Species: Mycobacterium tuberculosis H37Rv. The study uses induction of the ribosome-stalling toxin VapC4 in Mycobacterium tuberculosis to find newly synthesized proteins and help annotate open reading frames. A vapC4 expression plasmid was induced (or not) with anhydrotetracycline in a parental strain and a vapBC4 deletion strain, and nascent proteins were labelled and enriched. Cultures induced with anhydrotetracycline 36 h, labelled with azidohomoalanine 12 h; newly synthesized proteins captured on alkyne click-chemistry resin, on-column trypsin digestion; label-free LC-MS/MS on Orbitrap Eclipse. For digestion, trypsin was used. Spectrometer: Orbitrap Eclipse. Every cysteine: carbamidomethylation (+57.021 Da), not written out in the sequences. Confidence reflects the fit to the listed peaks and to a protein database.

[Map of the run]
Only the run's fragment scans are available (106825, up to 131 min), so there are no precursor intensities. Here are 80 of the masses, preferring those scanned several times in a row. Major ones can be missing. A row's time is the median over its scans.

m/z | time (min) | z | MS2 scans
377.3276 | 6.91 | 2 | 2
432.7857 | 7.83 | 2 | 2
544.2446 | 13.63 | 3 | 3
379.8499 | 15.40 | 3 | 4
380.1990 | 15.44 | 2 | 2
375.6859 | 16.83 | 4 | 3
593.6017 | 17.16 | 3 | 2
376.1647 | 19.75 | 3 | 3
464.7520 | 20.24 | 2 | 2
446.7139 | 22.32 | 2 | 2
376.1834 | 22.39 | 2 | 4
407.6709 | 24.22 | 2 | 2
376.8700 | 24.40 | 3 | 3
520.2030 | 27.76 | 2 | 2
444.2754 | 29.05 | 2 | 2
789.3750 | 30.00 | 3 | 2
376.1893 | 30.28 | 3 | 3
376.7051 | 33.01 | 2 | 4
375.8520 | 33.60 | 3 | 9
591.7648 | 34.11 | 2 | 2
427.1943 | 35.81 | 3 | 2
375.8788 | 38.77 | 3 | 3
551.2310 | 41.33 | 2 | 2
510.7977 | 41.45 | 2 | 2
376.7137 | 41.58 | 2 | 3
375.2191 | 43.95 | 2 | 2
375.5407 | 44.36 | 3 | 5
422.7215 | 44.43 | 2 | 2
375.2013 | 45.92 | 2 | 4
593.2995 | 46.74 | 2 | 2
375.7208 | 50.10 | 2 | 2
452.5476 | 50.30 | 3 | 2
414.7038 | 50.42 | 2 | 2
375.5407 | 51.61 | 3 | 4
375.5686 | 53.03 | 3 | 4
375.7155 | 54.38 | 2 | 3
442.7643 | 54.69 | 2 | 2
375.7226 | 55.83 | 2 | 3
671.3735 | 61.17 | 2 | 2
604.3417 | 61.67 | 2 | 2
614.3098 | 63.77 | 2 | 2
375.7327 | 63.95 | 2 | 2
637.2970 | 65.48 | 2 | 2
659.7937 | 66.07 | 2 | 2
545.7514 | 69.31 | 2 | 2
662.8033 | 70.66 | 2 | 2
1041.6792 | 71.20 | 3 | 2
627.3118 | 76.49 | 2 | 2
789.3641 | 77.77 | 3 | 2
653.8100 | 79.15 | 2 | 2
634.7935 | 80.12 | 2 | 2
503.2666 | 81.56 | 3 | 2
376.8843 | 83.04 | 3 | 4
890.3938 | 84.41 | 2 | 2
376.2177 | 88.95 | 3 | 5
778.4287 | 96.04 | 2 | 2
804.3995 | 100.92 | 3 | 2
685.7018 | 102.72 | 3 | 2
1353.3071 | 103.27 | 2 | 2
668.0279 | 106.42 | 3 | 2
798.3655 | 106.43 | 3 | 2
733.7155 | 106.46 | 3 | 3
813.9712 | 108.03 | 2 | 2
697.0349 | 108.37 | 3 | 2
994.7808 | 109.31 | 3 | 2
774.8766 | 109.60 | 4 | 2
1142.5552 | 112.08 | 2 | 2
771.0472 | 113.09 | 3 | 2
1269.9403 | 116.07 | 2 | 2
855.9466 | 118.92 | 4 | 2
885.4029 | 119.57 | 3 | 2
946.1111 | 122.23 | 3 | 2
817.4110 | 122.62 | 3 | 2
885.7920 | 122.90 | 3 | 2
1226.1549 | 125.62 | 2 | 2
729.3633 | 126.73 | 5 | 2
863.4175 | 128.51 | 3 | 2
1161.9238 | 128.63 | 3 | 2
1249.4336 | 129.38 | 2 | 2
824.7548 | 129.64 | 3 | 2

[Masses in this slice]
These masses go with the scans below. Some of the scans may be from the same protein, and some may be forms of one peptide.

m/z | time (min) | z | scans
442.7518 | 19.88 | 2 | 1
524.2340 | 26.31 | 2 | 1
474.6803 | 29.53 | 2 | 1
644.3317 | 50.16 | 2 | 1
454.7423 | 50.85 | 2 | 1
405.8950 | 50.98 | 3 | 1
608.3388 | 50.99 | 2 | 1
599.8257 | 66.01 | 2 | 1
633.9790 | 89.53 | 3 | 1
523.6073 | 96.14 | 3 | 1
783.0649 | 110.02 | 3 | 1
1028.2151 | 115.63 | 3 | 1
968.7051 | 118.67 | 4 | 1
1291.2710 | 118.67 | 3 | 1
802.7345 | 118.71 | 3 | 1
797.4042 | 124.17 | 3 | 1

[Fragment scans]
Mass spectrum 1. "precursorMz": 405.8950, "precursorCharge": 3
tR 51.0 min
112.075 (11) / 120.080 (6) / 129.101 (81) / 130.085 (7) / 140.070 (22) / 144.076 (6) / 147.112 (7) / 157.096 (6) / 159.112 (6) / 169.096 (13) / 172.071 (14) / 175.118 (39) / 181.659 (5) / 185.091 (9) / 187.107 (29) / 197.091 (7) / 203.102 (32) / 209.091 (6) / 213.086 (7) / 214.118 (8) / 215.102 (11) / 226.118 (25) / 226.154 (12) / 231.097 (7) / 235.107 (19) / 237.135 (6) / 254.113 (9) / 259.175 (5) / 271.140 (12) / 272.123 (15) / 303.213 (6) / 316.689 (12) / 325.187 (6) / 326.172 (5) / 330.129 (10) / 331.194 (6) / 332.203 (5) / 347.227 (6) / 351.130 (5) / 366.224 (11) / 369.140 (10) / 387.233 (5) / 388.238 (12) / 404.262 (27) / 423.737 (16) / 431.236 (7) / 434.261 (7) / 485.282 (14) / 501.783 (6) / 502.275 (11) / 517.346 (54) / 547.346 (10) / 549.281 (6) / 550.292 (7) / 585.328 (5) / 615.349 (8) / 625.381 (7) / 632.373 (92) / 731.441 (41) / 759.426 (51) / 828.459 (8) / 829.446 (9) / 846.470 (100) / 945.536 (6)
Candidates, best first:
1. VNGVDVDLTKR (secure, 99%)
Fragment assignments: internal GV-28 at 129.10, internal NG-28 at 144.08, internal GV at 157.10, internal NG at 172.07, y1 at 175.12, internal VD-28 at 187.11, b2-17 at 197.09, b2 at 214.12, internal VD at 215.10, b3-17 at 254.11, y4^2 at 259.18, b3 at 271.14, internal GVD at 272.12, y2 at 303.21, y5^2 at 316.69, internal DVD at 330.13, y6^2 at 366.22, y3-17 at 387.23, y3 at 404.26, y7^2 at 423.74, y9^2 at 501.78, y4 at 517.35, y10-17^2 at 550.29, y5-17 at 615.35, y5 at 632.37, y6 at 731.44, y7-18 at 828.46, y7-17 at 829.45, y7 at 846.47, y8 at 945.54
Probably mixed in: TEPKPDLSSLK (3+, m/z 405.56): y1 at 147.11, b2 at 231.10, y3 at 347.23, y4 at 434.26, y5 at 547.35, y7 at 759.43

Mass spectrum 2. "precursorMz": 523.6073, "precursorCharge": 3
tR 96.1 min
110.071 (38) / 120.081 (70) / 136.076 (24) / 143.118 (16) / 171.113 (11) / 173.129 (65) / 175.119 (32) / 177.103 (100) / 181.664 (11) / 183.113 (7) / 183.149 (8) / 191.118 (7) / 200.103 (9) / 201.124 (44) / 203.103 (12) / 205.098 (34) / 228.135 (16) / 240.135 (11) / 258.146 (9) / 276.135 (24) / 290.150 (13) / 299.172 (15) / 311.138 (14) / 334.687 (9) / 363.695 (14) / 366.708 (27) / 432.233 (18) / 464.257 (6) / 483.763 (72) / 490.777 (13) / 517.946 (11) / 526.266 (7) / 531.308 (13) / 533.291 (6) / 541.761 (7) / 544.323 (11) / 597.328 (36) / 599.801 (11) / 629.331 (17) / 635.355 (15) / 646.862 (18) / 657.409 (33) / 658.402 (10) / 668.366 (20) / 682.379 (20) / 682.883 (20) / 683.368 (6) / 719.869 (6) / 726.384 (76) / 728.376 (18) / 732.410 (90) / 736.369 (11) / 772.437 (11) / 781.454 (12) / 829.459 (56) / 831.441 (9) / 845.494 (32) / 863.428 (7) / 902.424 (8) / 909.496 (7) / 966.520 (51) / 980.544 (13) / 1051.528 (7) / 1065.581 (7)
Candidates, best first:
1. IGSLFSTHPPIEDR (secure, 99%)
Fragment assignments: immonium H at 110.07, immonium F at 120.08, a2 at 143.12, b2 at 171.11, y1 at 175.12, b3-18 at 240.14, b3 at 258.15, y2 at 290.15, y6^2 at 363.70, y7^2 at 432.23, y9^2 at 526.27, y10^2 at 599.80, y5 at 629.33, y13-17^2 at 719.87, y6 at 726.38, y13^2 at 728.38, y7 at 863.43, y9 at 1051.53
Probably mixed in: GFAVGAVHGDLGQLAR (3+, m/z 523.28): b2 at 205.10, b3 at 276.14, y5 at 544.32, y6 at 657.41, y7 at 772.44, y8 at 829.46, y9 at 966.52, y10 at 1065.58

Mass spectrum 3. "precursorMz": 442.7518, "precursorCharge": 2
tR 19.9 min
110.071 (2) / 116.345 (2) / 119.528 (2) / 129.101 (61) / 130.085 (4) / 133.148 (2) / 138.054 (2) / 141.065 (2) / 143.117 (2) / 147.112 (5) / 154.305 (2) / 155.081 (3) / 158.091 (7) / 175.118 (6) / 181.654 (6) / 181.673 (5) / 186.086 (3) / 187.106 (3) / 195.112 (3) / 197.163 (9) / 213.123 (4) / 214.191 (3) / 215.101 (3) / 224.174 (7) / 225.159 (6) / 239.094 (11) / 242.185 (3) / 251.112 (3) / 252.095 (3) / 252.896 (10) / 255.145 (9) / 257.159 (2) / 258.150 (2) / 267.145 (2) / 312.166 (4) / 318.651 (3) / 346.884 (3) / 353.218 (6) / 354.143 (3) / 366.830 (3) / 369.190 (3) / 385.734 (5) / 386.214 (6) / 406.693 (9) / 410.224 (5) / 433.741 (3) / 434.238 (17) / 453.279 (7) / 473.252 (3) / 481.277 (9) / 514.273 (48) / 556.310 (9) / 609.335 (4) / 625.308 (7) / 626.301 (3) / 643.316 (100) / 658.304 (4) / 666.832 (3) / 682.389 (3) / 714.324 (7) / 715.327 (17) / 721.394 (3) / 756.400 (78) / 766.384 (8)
Candidates, best first:
1. KLEAGGGPR (secure, 99%)
Fragment assignments: internal GP at 155.08, y1-17 at 158.09, y1 at 175.12, internal AGG at 186.09, b4-17^2 at 213.12, a2 at 214.19, b2-18 at 224.17, b2-17 at 225.16, b2 at 242.19, y2-17 at 255.15, y3-17 at 312.17, b3-18 at 353.22, y4-17 at 369.19, y4 at 386.21, p-18^2 at 433.74, p-17^2 at 434.24, b5-18 at 481.28, y6 at 514.27, b6 at 556.31, y7-18 at 625.31, y7 at 643.32, y8 at 756.40

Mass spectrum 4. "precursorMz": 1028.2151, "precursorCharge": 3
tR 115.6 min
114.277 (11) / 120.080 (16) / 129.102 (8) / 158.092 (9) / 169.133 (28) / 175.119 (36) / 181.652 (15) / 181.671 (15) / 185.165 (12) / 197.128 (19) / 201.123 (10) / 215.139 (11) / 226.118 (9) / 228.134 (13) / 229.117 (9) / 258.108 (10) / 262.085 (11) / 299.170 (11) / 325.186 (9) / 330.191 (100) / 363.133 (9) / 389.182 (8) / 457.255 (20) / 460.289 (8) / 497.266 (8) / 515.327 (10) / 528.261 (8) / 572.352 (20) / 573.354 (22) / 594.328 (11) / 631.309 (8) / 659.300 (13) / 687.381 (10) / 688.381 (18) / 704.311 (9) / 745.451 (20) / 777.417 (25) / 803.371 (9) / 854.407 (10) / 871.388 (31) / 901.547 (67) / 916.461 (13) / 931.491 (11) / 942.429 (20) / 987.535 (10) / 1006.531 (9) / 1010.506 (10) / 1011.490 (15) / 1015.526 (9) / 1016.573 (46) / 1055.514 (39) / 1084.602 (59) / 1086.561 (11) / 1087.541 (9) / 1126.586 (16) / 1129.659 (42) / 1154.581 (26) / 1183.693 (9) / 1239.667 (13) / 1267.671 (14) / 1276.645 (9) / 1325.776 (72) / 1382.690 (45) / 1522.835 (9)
Candidates, best first:
1. SATENRPDAIVLDINM(ox)PVLDGVSVVTALR as its M+1 isotope (secure, 98%)
Fragment assignments: y1-17 at 158.09, internal PV-28 at 169.13, y1 at 175.12, internal PV at 197.13, internal VT at 201.12, internal IN at 228.13, internal LD at 229.12, internal NM(ox) at 262.09, y4 at 460.29, b10^2 at 528.26, b6 at 659.30, y7 at 745.45, b8 at 871.39, y9 at 901.55, b9 at 942.43, y10 at 1016.57, b10 at 1055.51, a11 at 1126.59, y11 at 1129.66, b11 at 1154.58, a12 at 1239.67, b12 at 1267.67, y13 at 1325.78, b13 at 1382.69

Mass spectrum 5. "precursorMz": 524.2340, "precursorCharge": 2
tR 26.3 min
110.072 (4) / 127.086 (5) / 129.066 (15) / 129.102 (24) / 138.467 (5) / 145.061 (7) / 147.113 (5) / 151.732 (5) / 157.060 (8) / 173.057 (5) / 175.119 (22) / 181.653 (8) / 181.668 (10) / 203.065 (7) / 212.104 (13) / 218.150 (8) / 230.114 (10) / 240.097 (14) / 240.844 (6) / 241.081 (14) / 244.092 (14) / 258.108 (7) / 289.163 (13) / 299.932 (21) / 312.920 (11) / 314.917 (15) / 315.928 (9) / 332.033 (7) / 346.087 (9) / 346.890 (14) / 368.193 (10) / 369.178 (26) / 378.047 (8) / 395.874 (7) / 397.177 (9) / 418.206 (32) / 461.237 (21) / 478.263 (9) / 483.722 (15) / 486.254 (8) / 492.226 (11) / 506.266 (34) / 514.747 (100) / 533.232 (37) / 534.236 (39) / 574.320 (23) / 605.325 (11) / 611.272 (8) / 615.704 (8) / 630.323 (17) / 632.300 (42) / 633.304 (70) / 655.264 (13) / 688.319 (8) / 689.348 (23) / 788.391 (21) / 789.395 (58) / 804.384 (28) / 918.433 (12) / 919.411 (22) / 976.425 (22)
Candidates, best first:
1. AGDDDLDQAK (secure, 99%)
Fragment assignments: b2 at 129.07, y1-18 at 129.10, y1 at 147.11, y2 at 218.15, b3 at 244.09, y4 at 461.24, y5 at 574.32, y6 at 689.35, y7 at 804.38, y8 at 919.41, y9 at 976.43
Probably mixed in: QEGVVDEGGR (2+, m/z 523.25): y1 at 175.12, b2 at 258.11, y3 at 289.16, y4 at 418.21, y5 at 533.23, y6 at 632.30, y8 at 788.39

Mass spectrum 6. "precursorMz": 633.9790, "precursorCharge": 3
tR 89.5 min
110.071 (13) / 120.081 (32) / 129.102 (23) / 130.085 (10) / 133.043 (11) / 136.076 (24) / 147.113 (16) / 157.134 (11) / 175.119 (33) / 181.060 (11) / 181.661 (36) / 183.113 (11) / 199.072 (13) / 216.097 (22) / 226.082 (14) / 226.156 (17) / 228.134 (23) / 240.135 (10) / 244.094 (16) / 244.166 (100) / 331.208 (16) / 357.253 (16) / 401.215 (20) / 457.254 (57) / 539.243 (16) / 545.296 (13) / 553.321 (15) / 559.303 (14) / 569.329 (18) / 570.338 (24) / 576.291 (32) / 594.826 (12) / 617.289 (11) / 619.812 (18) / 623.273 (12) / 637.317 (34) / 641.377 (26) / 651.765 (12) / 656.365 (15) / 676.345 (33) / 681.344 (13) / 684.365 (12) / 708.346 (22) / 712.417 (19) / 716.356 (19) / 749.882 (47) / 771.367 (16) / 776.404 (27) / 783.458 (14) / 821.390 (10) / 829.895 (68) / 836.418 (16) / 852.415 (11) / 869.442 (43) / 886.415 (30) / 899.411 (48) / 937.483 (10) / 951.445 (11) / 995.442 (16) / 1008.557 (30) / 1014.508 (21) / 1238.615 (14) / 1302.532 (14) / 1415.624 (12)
Candidates, best first:
1. AMHAQPVSELQAPAMYR (probable, 90%)
Fragment assignments: immonium H at 110.07, immonium Y at 136.08, y1 at 175.12, b5 at 539.24, y5 at 637.32, y12^2 at 681.34, y6 at 708.35, b14^2 at 716.36, y7 at 836.42, b9 at 951.45
Probably mixed in: NECFLSHKDDSPDLPK (3+, m/z 634.63): y1 at 147.11, b2 at 244.09, y2 at 244.17, y3 at 357.25, y5 at 569.33, y6 at 656.37, y8 at 886.42, y9 at 1014.51

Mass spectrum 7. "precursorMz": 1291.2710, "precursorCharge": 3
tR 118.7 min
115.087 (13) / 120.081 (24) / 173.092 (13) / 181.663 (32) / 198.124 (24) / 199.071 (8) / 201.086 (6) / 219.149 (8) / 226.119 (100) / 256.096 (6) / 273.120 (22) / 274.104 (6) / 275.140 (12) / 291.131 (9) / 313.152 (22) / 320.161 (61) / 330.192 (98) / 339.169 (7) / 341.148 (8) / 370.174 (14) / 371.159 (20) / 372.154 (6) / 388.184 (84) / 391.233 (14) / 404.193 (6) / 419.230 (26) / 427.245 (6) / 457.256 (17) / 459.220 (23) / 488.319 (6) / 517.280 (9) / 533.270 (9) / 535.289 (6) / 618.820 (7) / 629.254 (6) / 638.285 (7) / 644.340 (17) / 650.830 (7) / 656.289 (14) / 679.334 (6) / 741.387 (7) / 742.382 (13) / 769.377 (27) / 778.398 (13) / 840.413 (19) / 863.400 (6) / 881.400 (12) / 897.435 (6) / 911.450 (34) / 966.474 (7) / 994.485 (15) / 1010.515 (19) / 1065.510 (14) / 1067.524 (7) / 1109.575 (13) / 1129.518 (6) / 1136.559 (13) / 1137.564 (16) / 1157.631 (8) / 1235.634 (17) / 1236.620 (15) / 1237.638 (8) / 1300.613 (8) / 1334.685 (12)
Candidates, best first:
1. TAFVPQPGPSTSEIAAVVAELSDGAGAQEETDSAEAPQSG (uncertain, 60%)
2. other (uncertain, 40%)
Fragment assignments: immonium F at 120.08, b2 at 173.09, y3-18 at 273.12, y3-17 at 274.10, y3 at 291.13, internal PQS at 313.15, b3 at 320.16, internal PGPS at 339.17, y4-18 at 370.17, y4-17 at 371.16, y4 at 388.18, a4 at 391.23, b4 at 419.23, y5 at 459.22, b6 at 644.34, b7 at 741.39

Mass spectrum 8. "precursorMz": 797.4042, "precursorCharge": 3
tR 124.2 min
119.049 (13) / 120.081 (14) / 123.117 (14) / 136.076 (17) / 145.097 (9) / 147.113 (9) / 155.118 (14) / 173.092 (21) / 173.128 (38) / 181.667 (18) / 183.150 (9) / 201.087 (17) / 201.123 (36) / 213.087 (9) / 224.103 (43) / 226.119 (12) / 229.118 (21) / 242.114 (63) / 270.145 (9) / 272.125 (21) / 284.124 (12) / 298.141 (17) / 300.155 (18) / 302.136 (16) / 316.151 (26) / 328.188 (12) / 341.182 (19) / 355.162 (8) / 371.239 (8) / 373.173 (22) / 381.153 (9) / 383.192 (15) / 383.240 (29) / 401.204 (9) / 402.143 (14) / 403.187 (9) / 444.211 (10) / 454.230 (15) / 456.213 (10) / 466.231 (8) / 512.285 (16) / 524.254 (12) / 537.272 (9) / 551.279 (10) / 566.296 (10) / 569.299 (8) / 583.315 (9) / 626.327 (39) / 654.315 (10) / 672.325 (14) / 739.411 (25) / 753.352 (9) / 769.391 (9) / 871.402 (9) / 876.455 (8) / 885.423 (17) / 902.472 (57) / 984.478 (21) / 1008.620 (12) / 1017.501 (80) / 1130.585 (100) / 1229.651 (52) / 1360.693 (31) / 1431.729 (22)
Candidates, best first:
1. ASTVDLATAEAMVLDYINEHVK (secure, 99%)
Fragment assignments: immonium Y at 136.08, internal AT-28 at 145.10, y1 at 147.11, internal AT at 173.09, internal TV-28 at 173.13, internal AE at 201.09, internal TV at 201.12, internal DL at 229.12, b3-18 at 242.11, internal AEA at 272.13, internal TAE-18 at 284.12, internal TVD-18 at 298.14, internal DLA at 300.16, internal TAE at 302.14, internal TVD at 316.15, internal VDL at 328.19, b4-18 at 341.18, internal ATAE at 373.17, internal NEH at 381.15, y3 at 383.24, internal DLAT at 401.20, b5-18 at 456.21, y4 at 512.29, b6-18 at 569.30, y5 at 626.33, y6 at 739.41, y7 at 902.47, y8 at 1017.50, y9 at 1130.59, y10 at 1229.65, y11 at 1360.69, y12 at 1431.73

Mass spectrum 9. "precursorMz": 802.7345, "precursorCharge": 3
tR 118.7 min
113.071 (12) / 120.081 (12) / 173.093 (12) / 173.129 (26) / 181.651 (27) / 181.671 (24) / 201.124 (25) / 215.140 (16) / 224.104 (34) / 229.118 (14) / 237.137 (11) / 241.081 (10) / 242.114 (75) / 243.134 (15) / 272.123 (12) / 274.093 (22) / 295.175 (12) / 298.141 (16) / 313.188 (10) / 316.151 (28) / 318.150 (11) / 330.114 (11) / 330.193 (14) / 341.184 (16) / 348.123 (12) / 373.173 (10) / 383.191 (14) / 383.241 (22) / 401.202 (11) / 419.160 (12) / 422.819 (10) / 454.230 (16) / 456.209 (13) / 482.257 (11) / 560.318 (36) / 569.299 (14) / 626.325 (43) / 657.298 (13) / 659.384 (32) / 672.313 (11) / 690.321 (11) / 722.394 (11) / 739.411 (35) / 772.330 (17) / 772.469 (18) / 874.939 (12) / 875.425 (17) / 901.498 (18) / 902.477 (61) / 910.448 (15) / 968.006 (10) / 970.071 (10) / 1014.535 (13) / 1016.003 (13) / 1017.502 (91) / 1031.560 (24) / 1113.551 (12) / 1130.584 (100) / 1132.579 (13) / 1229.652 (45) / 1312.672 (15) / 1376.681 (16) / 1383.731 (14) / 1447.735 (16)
Against scan 8, this peptide measures about 15.99 Da heavier. The peaks in common include that scan's y3, y5, y6, y7, y8, y9 and y10. Shifted by that mass: scan 8's y11 to 1376.68, y12 to 1447.74.
Candidates, best first:
1. ASTVDLATAEAM(ox)VLDYINEHVK (secure, 99%)
Fragment assignments: internal AT at 173.09, internal TV-28 at 173.13, internal TV at 201.12, internal DL at 229.12, internal HV at 237.14, b3-18 at 242.11, internal AEA at 272.12, internal TVD-18 at 298.14, internal TVD at 316.15, internal AM(ox)V at 318.15, internal EAM(ox)-18 at 330.11, b4-18 at 341.18, internal EAM(ox) at 348.12, internal ATAE at 373.17, y3 at 383.24, internal DLAT at 401.20, internal AEAM(ox) at 419.16, b5-18 at 456.21, b6-18 at 569.30, y5 at 626.33, y6-17 at 722.39, y6 at 739.41, y15^2 at 874.94, y7 at 902.48, y16^2 at 910.45, y18-17^2 at 1016.00, y8 at 1017.50, y9-17 at 1113.55, y9 at 1130.58, y10 at 1229.65, y11 at 1376.68, y12-64 at 1383.73, y12 at 1447.74

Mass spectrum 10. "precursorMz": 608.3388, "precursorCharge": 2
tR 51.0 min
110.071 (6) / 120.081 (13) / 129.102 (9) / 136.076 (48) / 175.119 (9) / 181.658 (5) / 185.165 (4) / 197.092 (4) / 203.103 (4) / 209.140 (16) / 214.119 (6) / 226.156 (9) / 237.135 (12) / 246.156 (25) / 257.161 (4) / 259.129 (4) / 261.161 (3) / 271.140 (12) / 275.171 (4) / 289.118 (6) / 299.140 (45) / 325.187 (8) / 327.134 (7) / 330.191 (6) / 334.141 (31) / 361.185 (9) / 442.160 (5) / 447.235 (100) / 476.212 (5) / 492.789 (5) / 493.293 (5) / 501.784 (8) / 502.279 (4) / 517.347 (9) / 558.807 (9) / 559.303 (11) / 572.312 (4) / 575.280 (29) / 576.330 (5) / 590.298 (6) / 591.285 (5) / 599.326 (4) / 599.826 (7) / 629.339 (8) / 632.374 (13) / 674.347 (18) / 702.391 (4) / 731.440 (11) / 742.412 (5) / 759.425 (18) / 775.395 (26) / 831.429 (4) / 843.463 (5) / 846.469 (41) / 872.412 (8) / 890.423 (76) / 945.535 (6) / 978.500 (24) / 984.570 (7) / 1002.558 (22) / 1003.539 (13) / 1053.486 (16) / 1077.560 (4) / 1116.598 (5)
The same neutral mass as scan 1, at another charge and at about the same time. Shared peaks include scan 1's b3, y1, y4, y5, y6, y7, y8 and y9^2.
Candidates, best first:
1. VNGVDVDLTKR (secure, 99%)
Fragment assignments: y1 at 175.12, b2-17 at 197.09, b2 at 214.12, b3 at 271.14, y9^2 at 501.78, y4 at 517.35, y10^2 at 558.81, p-17^2 at 599.83, y5 at 632.37, y6 at 731.44, y7 at 846.47, y8 at 945.54, y9 at 1002.56, y10 at 1116.60
Probably mixed in: YYDTVVDDAR (2+, m/z 608.78): y2 at 246.16, b2 at 327.13, y3 at 361.19, b3 at 442.16, y4 at 476.21, y5 at 575.28, y6 at 674.35, y7 at 775.40, y8 at 890.42, y9 at 1053.49

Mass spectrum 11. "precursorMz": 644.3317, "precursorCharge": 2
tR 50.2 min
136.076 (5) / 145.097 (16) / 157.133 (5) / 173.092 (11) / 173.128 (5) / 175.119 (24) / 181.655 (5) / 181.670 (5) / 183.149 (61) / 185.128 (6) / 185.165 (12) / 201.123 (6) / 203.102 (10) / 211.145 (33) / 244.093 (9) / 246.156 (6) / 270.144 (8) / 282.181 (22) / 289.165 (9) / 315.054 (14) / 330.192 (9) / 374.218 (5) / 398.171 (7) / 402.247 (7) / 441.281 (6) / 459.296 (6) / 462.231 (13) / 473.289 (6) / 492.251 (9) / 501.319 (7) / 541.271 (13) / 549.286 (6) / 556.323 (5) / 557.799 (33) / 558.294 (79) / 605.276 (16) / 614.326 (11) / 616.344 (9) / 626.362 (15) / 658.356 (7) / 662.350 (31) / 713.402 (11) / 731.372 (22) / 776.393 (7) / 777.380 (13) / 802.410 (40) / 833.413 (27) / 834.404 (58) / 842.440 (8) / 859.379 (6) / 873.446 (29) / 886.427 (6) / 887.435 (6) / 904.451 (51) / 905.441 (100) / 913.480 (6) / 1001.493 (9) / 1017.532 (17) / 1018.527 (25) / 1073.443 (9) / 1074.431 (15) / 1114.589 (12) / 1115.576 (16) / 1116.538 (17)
Candidates, best first:
1. TAPLAGN(deam)SIATDR (secure, 98%)
Fragment assignments: a2 at 145.10, b2 at 173.09, y1 at 175.12, internal AGN(deam) at 244.09, b3 at 270.14, internal APL at 282.18, y4 at 462.23, y11-18^2 at 549.29, y11^2 at 558.29, y6 at 662.35, y7 at 777.38, y8 at 834.40, y9-18 at 887.44, y9 at 905.44, y10-17 at 1001.49, y10 at 1018.53, y11 at 1115.58

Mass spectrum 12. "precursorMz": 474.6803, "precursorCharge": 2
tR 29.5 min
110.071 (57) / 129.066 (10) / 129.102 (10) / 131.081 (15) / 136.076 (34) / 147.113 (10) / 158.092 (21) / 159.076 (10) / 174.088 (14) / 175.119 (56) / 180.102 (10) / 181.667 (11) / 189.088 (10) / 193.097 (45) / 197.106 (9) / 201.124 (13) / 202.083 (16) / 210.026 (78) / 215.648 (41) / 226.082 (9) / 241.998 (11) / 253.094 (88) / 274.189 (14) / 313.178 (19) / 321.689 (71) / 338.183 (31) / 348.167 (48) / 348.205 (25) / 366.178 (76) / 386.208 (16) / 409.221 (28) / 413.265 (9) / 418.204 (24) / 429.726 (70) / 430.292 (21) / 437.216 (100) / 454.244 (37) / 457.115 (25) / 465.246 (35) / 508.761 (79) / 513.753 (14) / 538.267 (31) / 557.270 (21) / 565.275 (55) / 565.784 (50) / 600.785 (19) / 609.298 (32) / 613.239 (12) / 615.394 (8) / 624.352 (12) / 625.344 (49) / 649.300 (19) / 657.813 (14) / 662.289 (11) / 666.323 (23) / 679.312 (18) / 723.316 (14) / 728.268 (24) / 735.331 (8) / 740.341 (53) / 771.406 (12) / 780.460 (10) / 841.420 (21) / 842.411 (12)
Candidates, best first:
1. GYDCDYR (probable, 90%)
Fragment assignments: immonium Y at 136.08, y1-17 at 158.09, y1 at 175.12, a2 at 193.10, y2 at 338.18, y4 at 613.24, y5 at 728.27

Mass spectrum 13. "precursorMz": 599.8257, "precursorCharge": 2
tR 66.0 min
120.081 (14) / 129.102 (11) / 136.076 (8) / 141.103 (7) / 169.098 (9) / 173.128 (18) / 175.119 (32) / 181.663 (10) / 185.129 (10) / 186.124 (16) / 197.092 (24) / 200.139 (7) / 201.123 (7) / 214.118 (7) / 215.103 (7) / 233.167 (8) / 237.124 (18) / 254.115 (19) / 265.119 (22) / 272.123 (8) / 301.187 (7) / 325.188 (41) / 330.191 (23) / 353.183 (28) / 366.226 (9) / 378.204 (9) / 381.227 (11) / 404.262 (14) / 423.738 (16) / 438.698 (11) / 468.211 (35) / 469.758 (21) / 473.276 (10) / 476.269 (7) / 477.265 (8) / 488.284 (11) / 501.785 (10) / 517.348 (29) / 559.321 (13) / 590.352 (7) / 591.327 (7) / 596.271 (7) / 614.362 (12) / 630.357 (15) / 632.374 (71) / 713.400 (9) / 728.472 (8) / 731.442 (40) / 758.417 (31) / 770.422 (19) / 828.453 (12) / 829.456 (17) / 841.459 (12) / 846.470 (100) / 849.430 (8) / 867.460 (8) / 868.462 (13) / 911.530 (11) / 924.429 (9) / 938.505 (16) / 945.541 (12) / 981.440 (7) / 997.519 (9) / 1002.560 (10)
Against scan 10, this peptide measures about 17.03 Da lighter. Shared peaks include that scan's y1, y4, y5, y6, y7, y8, y9 and y9^2. Moved by the same mass: that scan's b2 to 197.09, b3 to 254.12.
Candidates, best first:
1. VN(-nh3)GVDVDLTKR (favoured, 75%)
2. other (outside chance, 25%)
Fragment assignments: a2 at 169.10, y1 at 175.12, b2 at 197.09, internal VD at 215.10, b3 at 254.12, internal GVD at 272.12, a4 at 325.19, b4 at 353.18, y6^2 at 366.23, y3 at 404.26, y7^2 at 423.74, b5 at 468.21, y8^2 at 473.28, y9^2 at 501.79, y4 at 517.35, y5-18 at 614.36, y5 at 632.37, y6 at 731.44, y7-18 at 828.45, y7 at 846.47, y8 at 945.54, y9 at 1002.56

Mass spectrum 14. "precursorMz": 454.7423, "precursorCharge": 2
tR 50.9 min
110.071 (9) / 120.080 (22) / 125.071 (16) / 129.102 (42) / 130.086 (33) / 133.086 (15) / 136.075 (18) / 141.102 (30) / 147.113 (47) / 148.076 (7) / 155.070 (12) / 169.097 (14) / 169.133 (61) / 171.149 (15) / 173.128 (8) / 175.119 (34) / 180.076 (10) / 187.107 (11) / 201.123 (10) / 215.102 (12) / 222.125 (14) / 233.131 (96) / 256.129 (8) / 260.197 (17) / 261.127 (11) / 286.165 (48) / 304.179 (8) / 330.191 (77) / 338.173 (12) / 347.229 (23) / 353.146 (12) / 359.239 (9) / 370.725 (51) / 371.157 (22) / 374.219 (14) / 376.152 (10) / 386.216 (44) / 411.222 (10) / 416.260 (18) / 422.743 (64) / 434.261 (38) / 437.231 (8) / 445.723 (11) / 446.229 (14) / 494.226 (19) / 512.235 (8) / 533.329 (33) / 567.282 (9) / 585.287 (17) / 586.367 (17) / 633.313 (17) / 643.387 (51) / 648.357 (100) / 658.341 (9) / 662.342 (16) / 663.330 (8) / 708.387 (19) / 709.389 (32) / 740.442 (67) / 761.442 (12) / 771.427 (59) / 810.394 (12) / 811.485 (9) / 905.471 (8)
Candidates, best first:
1. M(ox)IDVSSIK (secure, 99%)
Fragment assignments: y1-18 at 129.10, y1-17 at 130.09, y1 at 147.11, a2 at 233.13, y2 at 260.20, b2 at 261.13, y3 at 347.23, b3 at 376.15, b4-64 at 411.22, p-64^2 at 422.74, y4 at 434.26, p-17^2 at 446.23, y5 at 533.33, b6-64 at 585.29, y6 at 648.36, y7 at 761.44

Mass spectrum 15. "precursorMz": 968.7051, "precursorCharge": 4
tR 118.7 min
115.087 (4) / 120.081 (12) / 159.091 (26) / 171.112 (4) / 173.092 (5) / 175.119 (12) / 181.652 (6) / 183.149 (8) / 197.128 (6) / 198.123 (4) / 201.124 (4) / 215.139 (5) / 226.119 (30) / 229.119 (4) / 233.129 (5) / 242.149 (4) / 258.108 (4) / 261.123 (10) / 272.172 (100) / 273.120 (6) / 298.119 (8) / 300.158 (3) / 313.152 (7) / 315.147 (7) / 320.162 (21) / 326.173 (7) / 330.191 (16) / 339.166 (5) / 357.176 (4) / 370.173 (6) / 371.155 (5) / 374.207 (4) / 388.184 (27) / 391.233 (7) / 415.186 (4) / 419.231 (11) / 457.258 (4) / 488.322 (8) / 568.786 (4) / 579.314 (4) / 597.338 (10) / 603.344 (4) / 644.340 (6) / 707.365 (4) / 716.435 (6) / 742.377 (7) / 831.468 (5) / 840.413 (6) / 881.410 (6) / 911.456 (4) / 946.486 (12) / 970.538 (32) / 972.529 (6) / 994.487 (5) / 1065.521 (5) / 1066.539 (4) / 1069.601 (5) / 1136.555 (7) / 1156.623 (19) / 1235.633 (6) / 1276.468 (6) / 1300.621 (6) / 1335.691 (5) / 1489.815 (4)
Candidates, best first:
1. TAFVPQPGPSTSEIAAVVAELSDGAGAQEETDSAEAPQSG (uncertain, 60%)
2. other (uncertain, 40%)
Fragment assignments: immonium F at 120.08, b2 at 173.09, y3-18 at 273.12, b3 at 320.16, y4-18 at 370.17, y4-17 at 371.16, y4 at 388.18, a4 at 391.23, b4 at 419.23, b6 at 644.34

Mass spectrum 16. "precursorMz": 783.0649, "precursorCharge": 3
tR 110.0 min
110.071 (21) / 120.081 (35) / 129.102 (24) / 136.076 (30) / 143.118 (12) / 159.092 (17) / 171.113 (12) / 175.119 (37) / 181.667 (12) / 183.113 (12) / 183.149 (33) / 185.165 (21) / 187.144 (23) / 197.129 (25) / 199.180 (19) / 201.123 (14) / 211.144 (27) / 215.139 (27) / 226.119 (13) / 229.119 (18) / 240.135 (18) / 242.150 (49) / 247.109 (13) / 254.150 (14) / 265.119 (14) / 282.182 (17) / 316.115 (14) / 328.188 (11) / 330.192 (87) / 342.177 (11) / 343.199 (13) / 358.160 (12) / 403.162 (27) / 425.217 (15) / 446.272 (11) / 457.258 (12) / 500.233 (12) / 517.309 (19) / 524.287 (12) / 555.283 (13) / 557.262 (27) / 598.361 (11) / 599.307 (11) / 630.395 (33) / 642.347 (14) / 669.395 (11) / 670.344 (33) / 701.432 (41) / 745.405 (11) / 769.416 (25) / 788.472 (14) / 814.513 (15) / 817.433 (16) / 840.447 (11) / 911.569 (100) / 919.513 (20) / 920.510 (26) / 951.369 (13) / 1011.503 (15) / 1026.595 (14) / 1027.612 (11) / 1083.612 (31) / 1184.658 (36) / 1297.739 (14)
Candidates, best first:
1. EYQADESGAVLTGDPLALASALR (secure, 99%)
Fragment assignments: immonium Y at 136.08, y1 at 175.12, a2 at 265.12, internal PLA at 282.18, internal ADE at 316.12, internal ALAS at 343.20, b3-18 at 403.16, y4 at 446.27, y5 at 517.31, y6 at 630.40, y7 at 701.43, y8 at 814.51, y9 at 911.57, b9 at 951.37, y10 at 1026.60, y11 at 1083.61, y12 at 1184.66, y13 at 1297.74

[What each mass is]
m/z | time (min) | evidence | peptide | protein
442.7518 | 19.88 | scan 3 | KLEAGGGPR | prrA
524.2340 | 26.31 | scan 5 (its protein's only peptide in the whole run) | AGDDDLDQAK | cyp51 (rests on one peptide)
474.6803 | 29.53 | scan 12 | GYDCDYR | Rv0812
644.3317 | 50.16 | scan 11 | TAPLAGN(deam)SIATDR | orn
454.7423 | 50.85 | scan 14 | M(ox)IDVSSIK | orn
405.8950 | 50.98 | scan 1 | VNGVDVDLTKR | prrA
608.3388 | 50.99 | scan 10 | VNGVDVDLTKR | prrA
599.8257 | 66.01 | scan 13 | VN(-nh3)GVDVDLTKR (uncertain) | prrA, if the peptide is right
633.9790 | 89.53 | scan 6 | AMHAQPVSELQAPAMYR | htpX
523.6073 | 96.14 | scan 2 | IGSLFSTHPPIEDR | htpX
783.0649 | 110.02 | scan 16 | EYQADESGAVLTGDPLALASALR | htpX
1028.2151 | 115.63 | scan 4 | SATENRPDAIVLDINM(ox)PVLDGVSVVTALR as its M+1 isotope | prrA
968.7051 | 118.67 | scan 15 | TAFVPQPGPSTSEIAAVVAELSDGAGAQEETDSAEAPQSG (uncertain) | orn, if the peptide is right
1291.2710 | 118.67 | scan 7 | TAFVPQPGPSTSEIAAVVAELSDGAGAQEETDSAEAPQSG (uncertain) | orn, if the peptide is right
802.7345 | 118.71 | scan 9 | ASTVDLATAEAM(ox)VLDYINEHVK | orn
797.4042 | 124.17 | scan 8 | ASTVDLATAEAMVLDYINEHVK | orn

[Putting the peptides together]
- Scans 1, 3, 4 and 10: 3 peptides of Transcriptional regulatory protein PrrA (prrA, P9WGM1). These scans cover residues 46-74, 153-163 and 210-218 of its 233 residues. Scan 13 may belong here too.
- Scans 2, 6 and 16: 3 peptides of Protease HtpX homolog (htpX, P9WHS5). These scans cover residues 60-76, 206-228 and 263-276 of its 286 residues.
- Scans 8, 9, 11 and 14: 3 peptides of Oligoribonuclease (orn, P9WIU1). These scans cover residues 74-95, 99-111 and 129-136 of its 215 residues. Scans 7 and 15 may belong here too.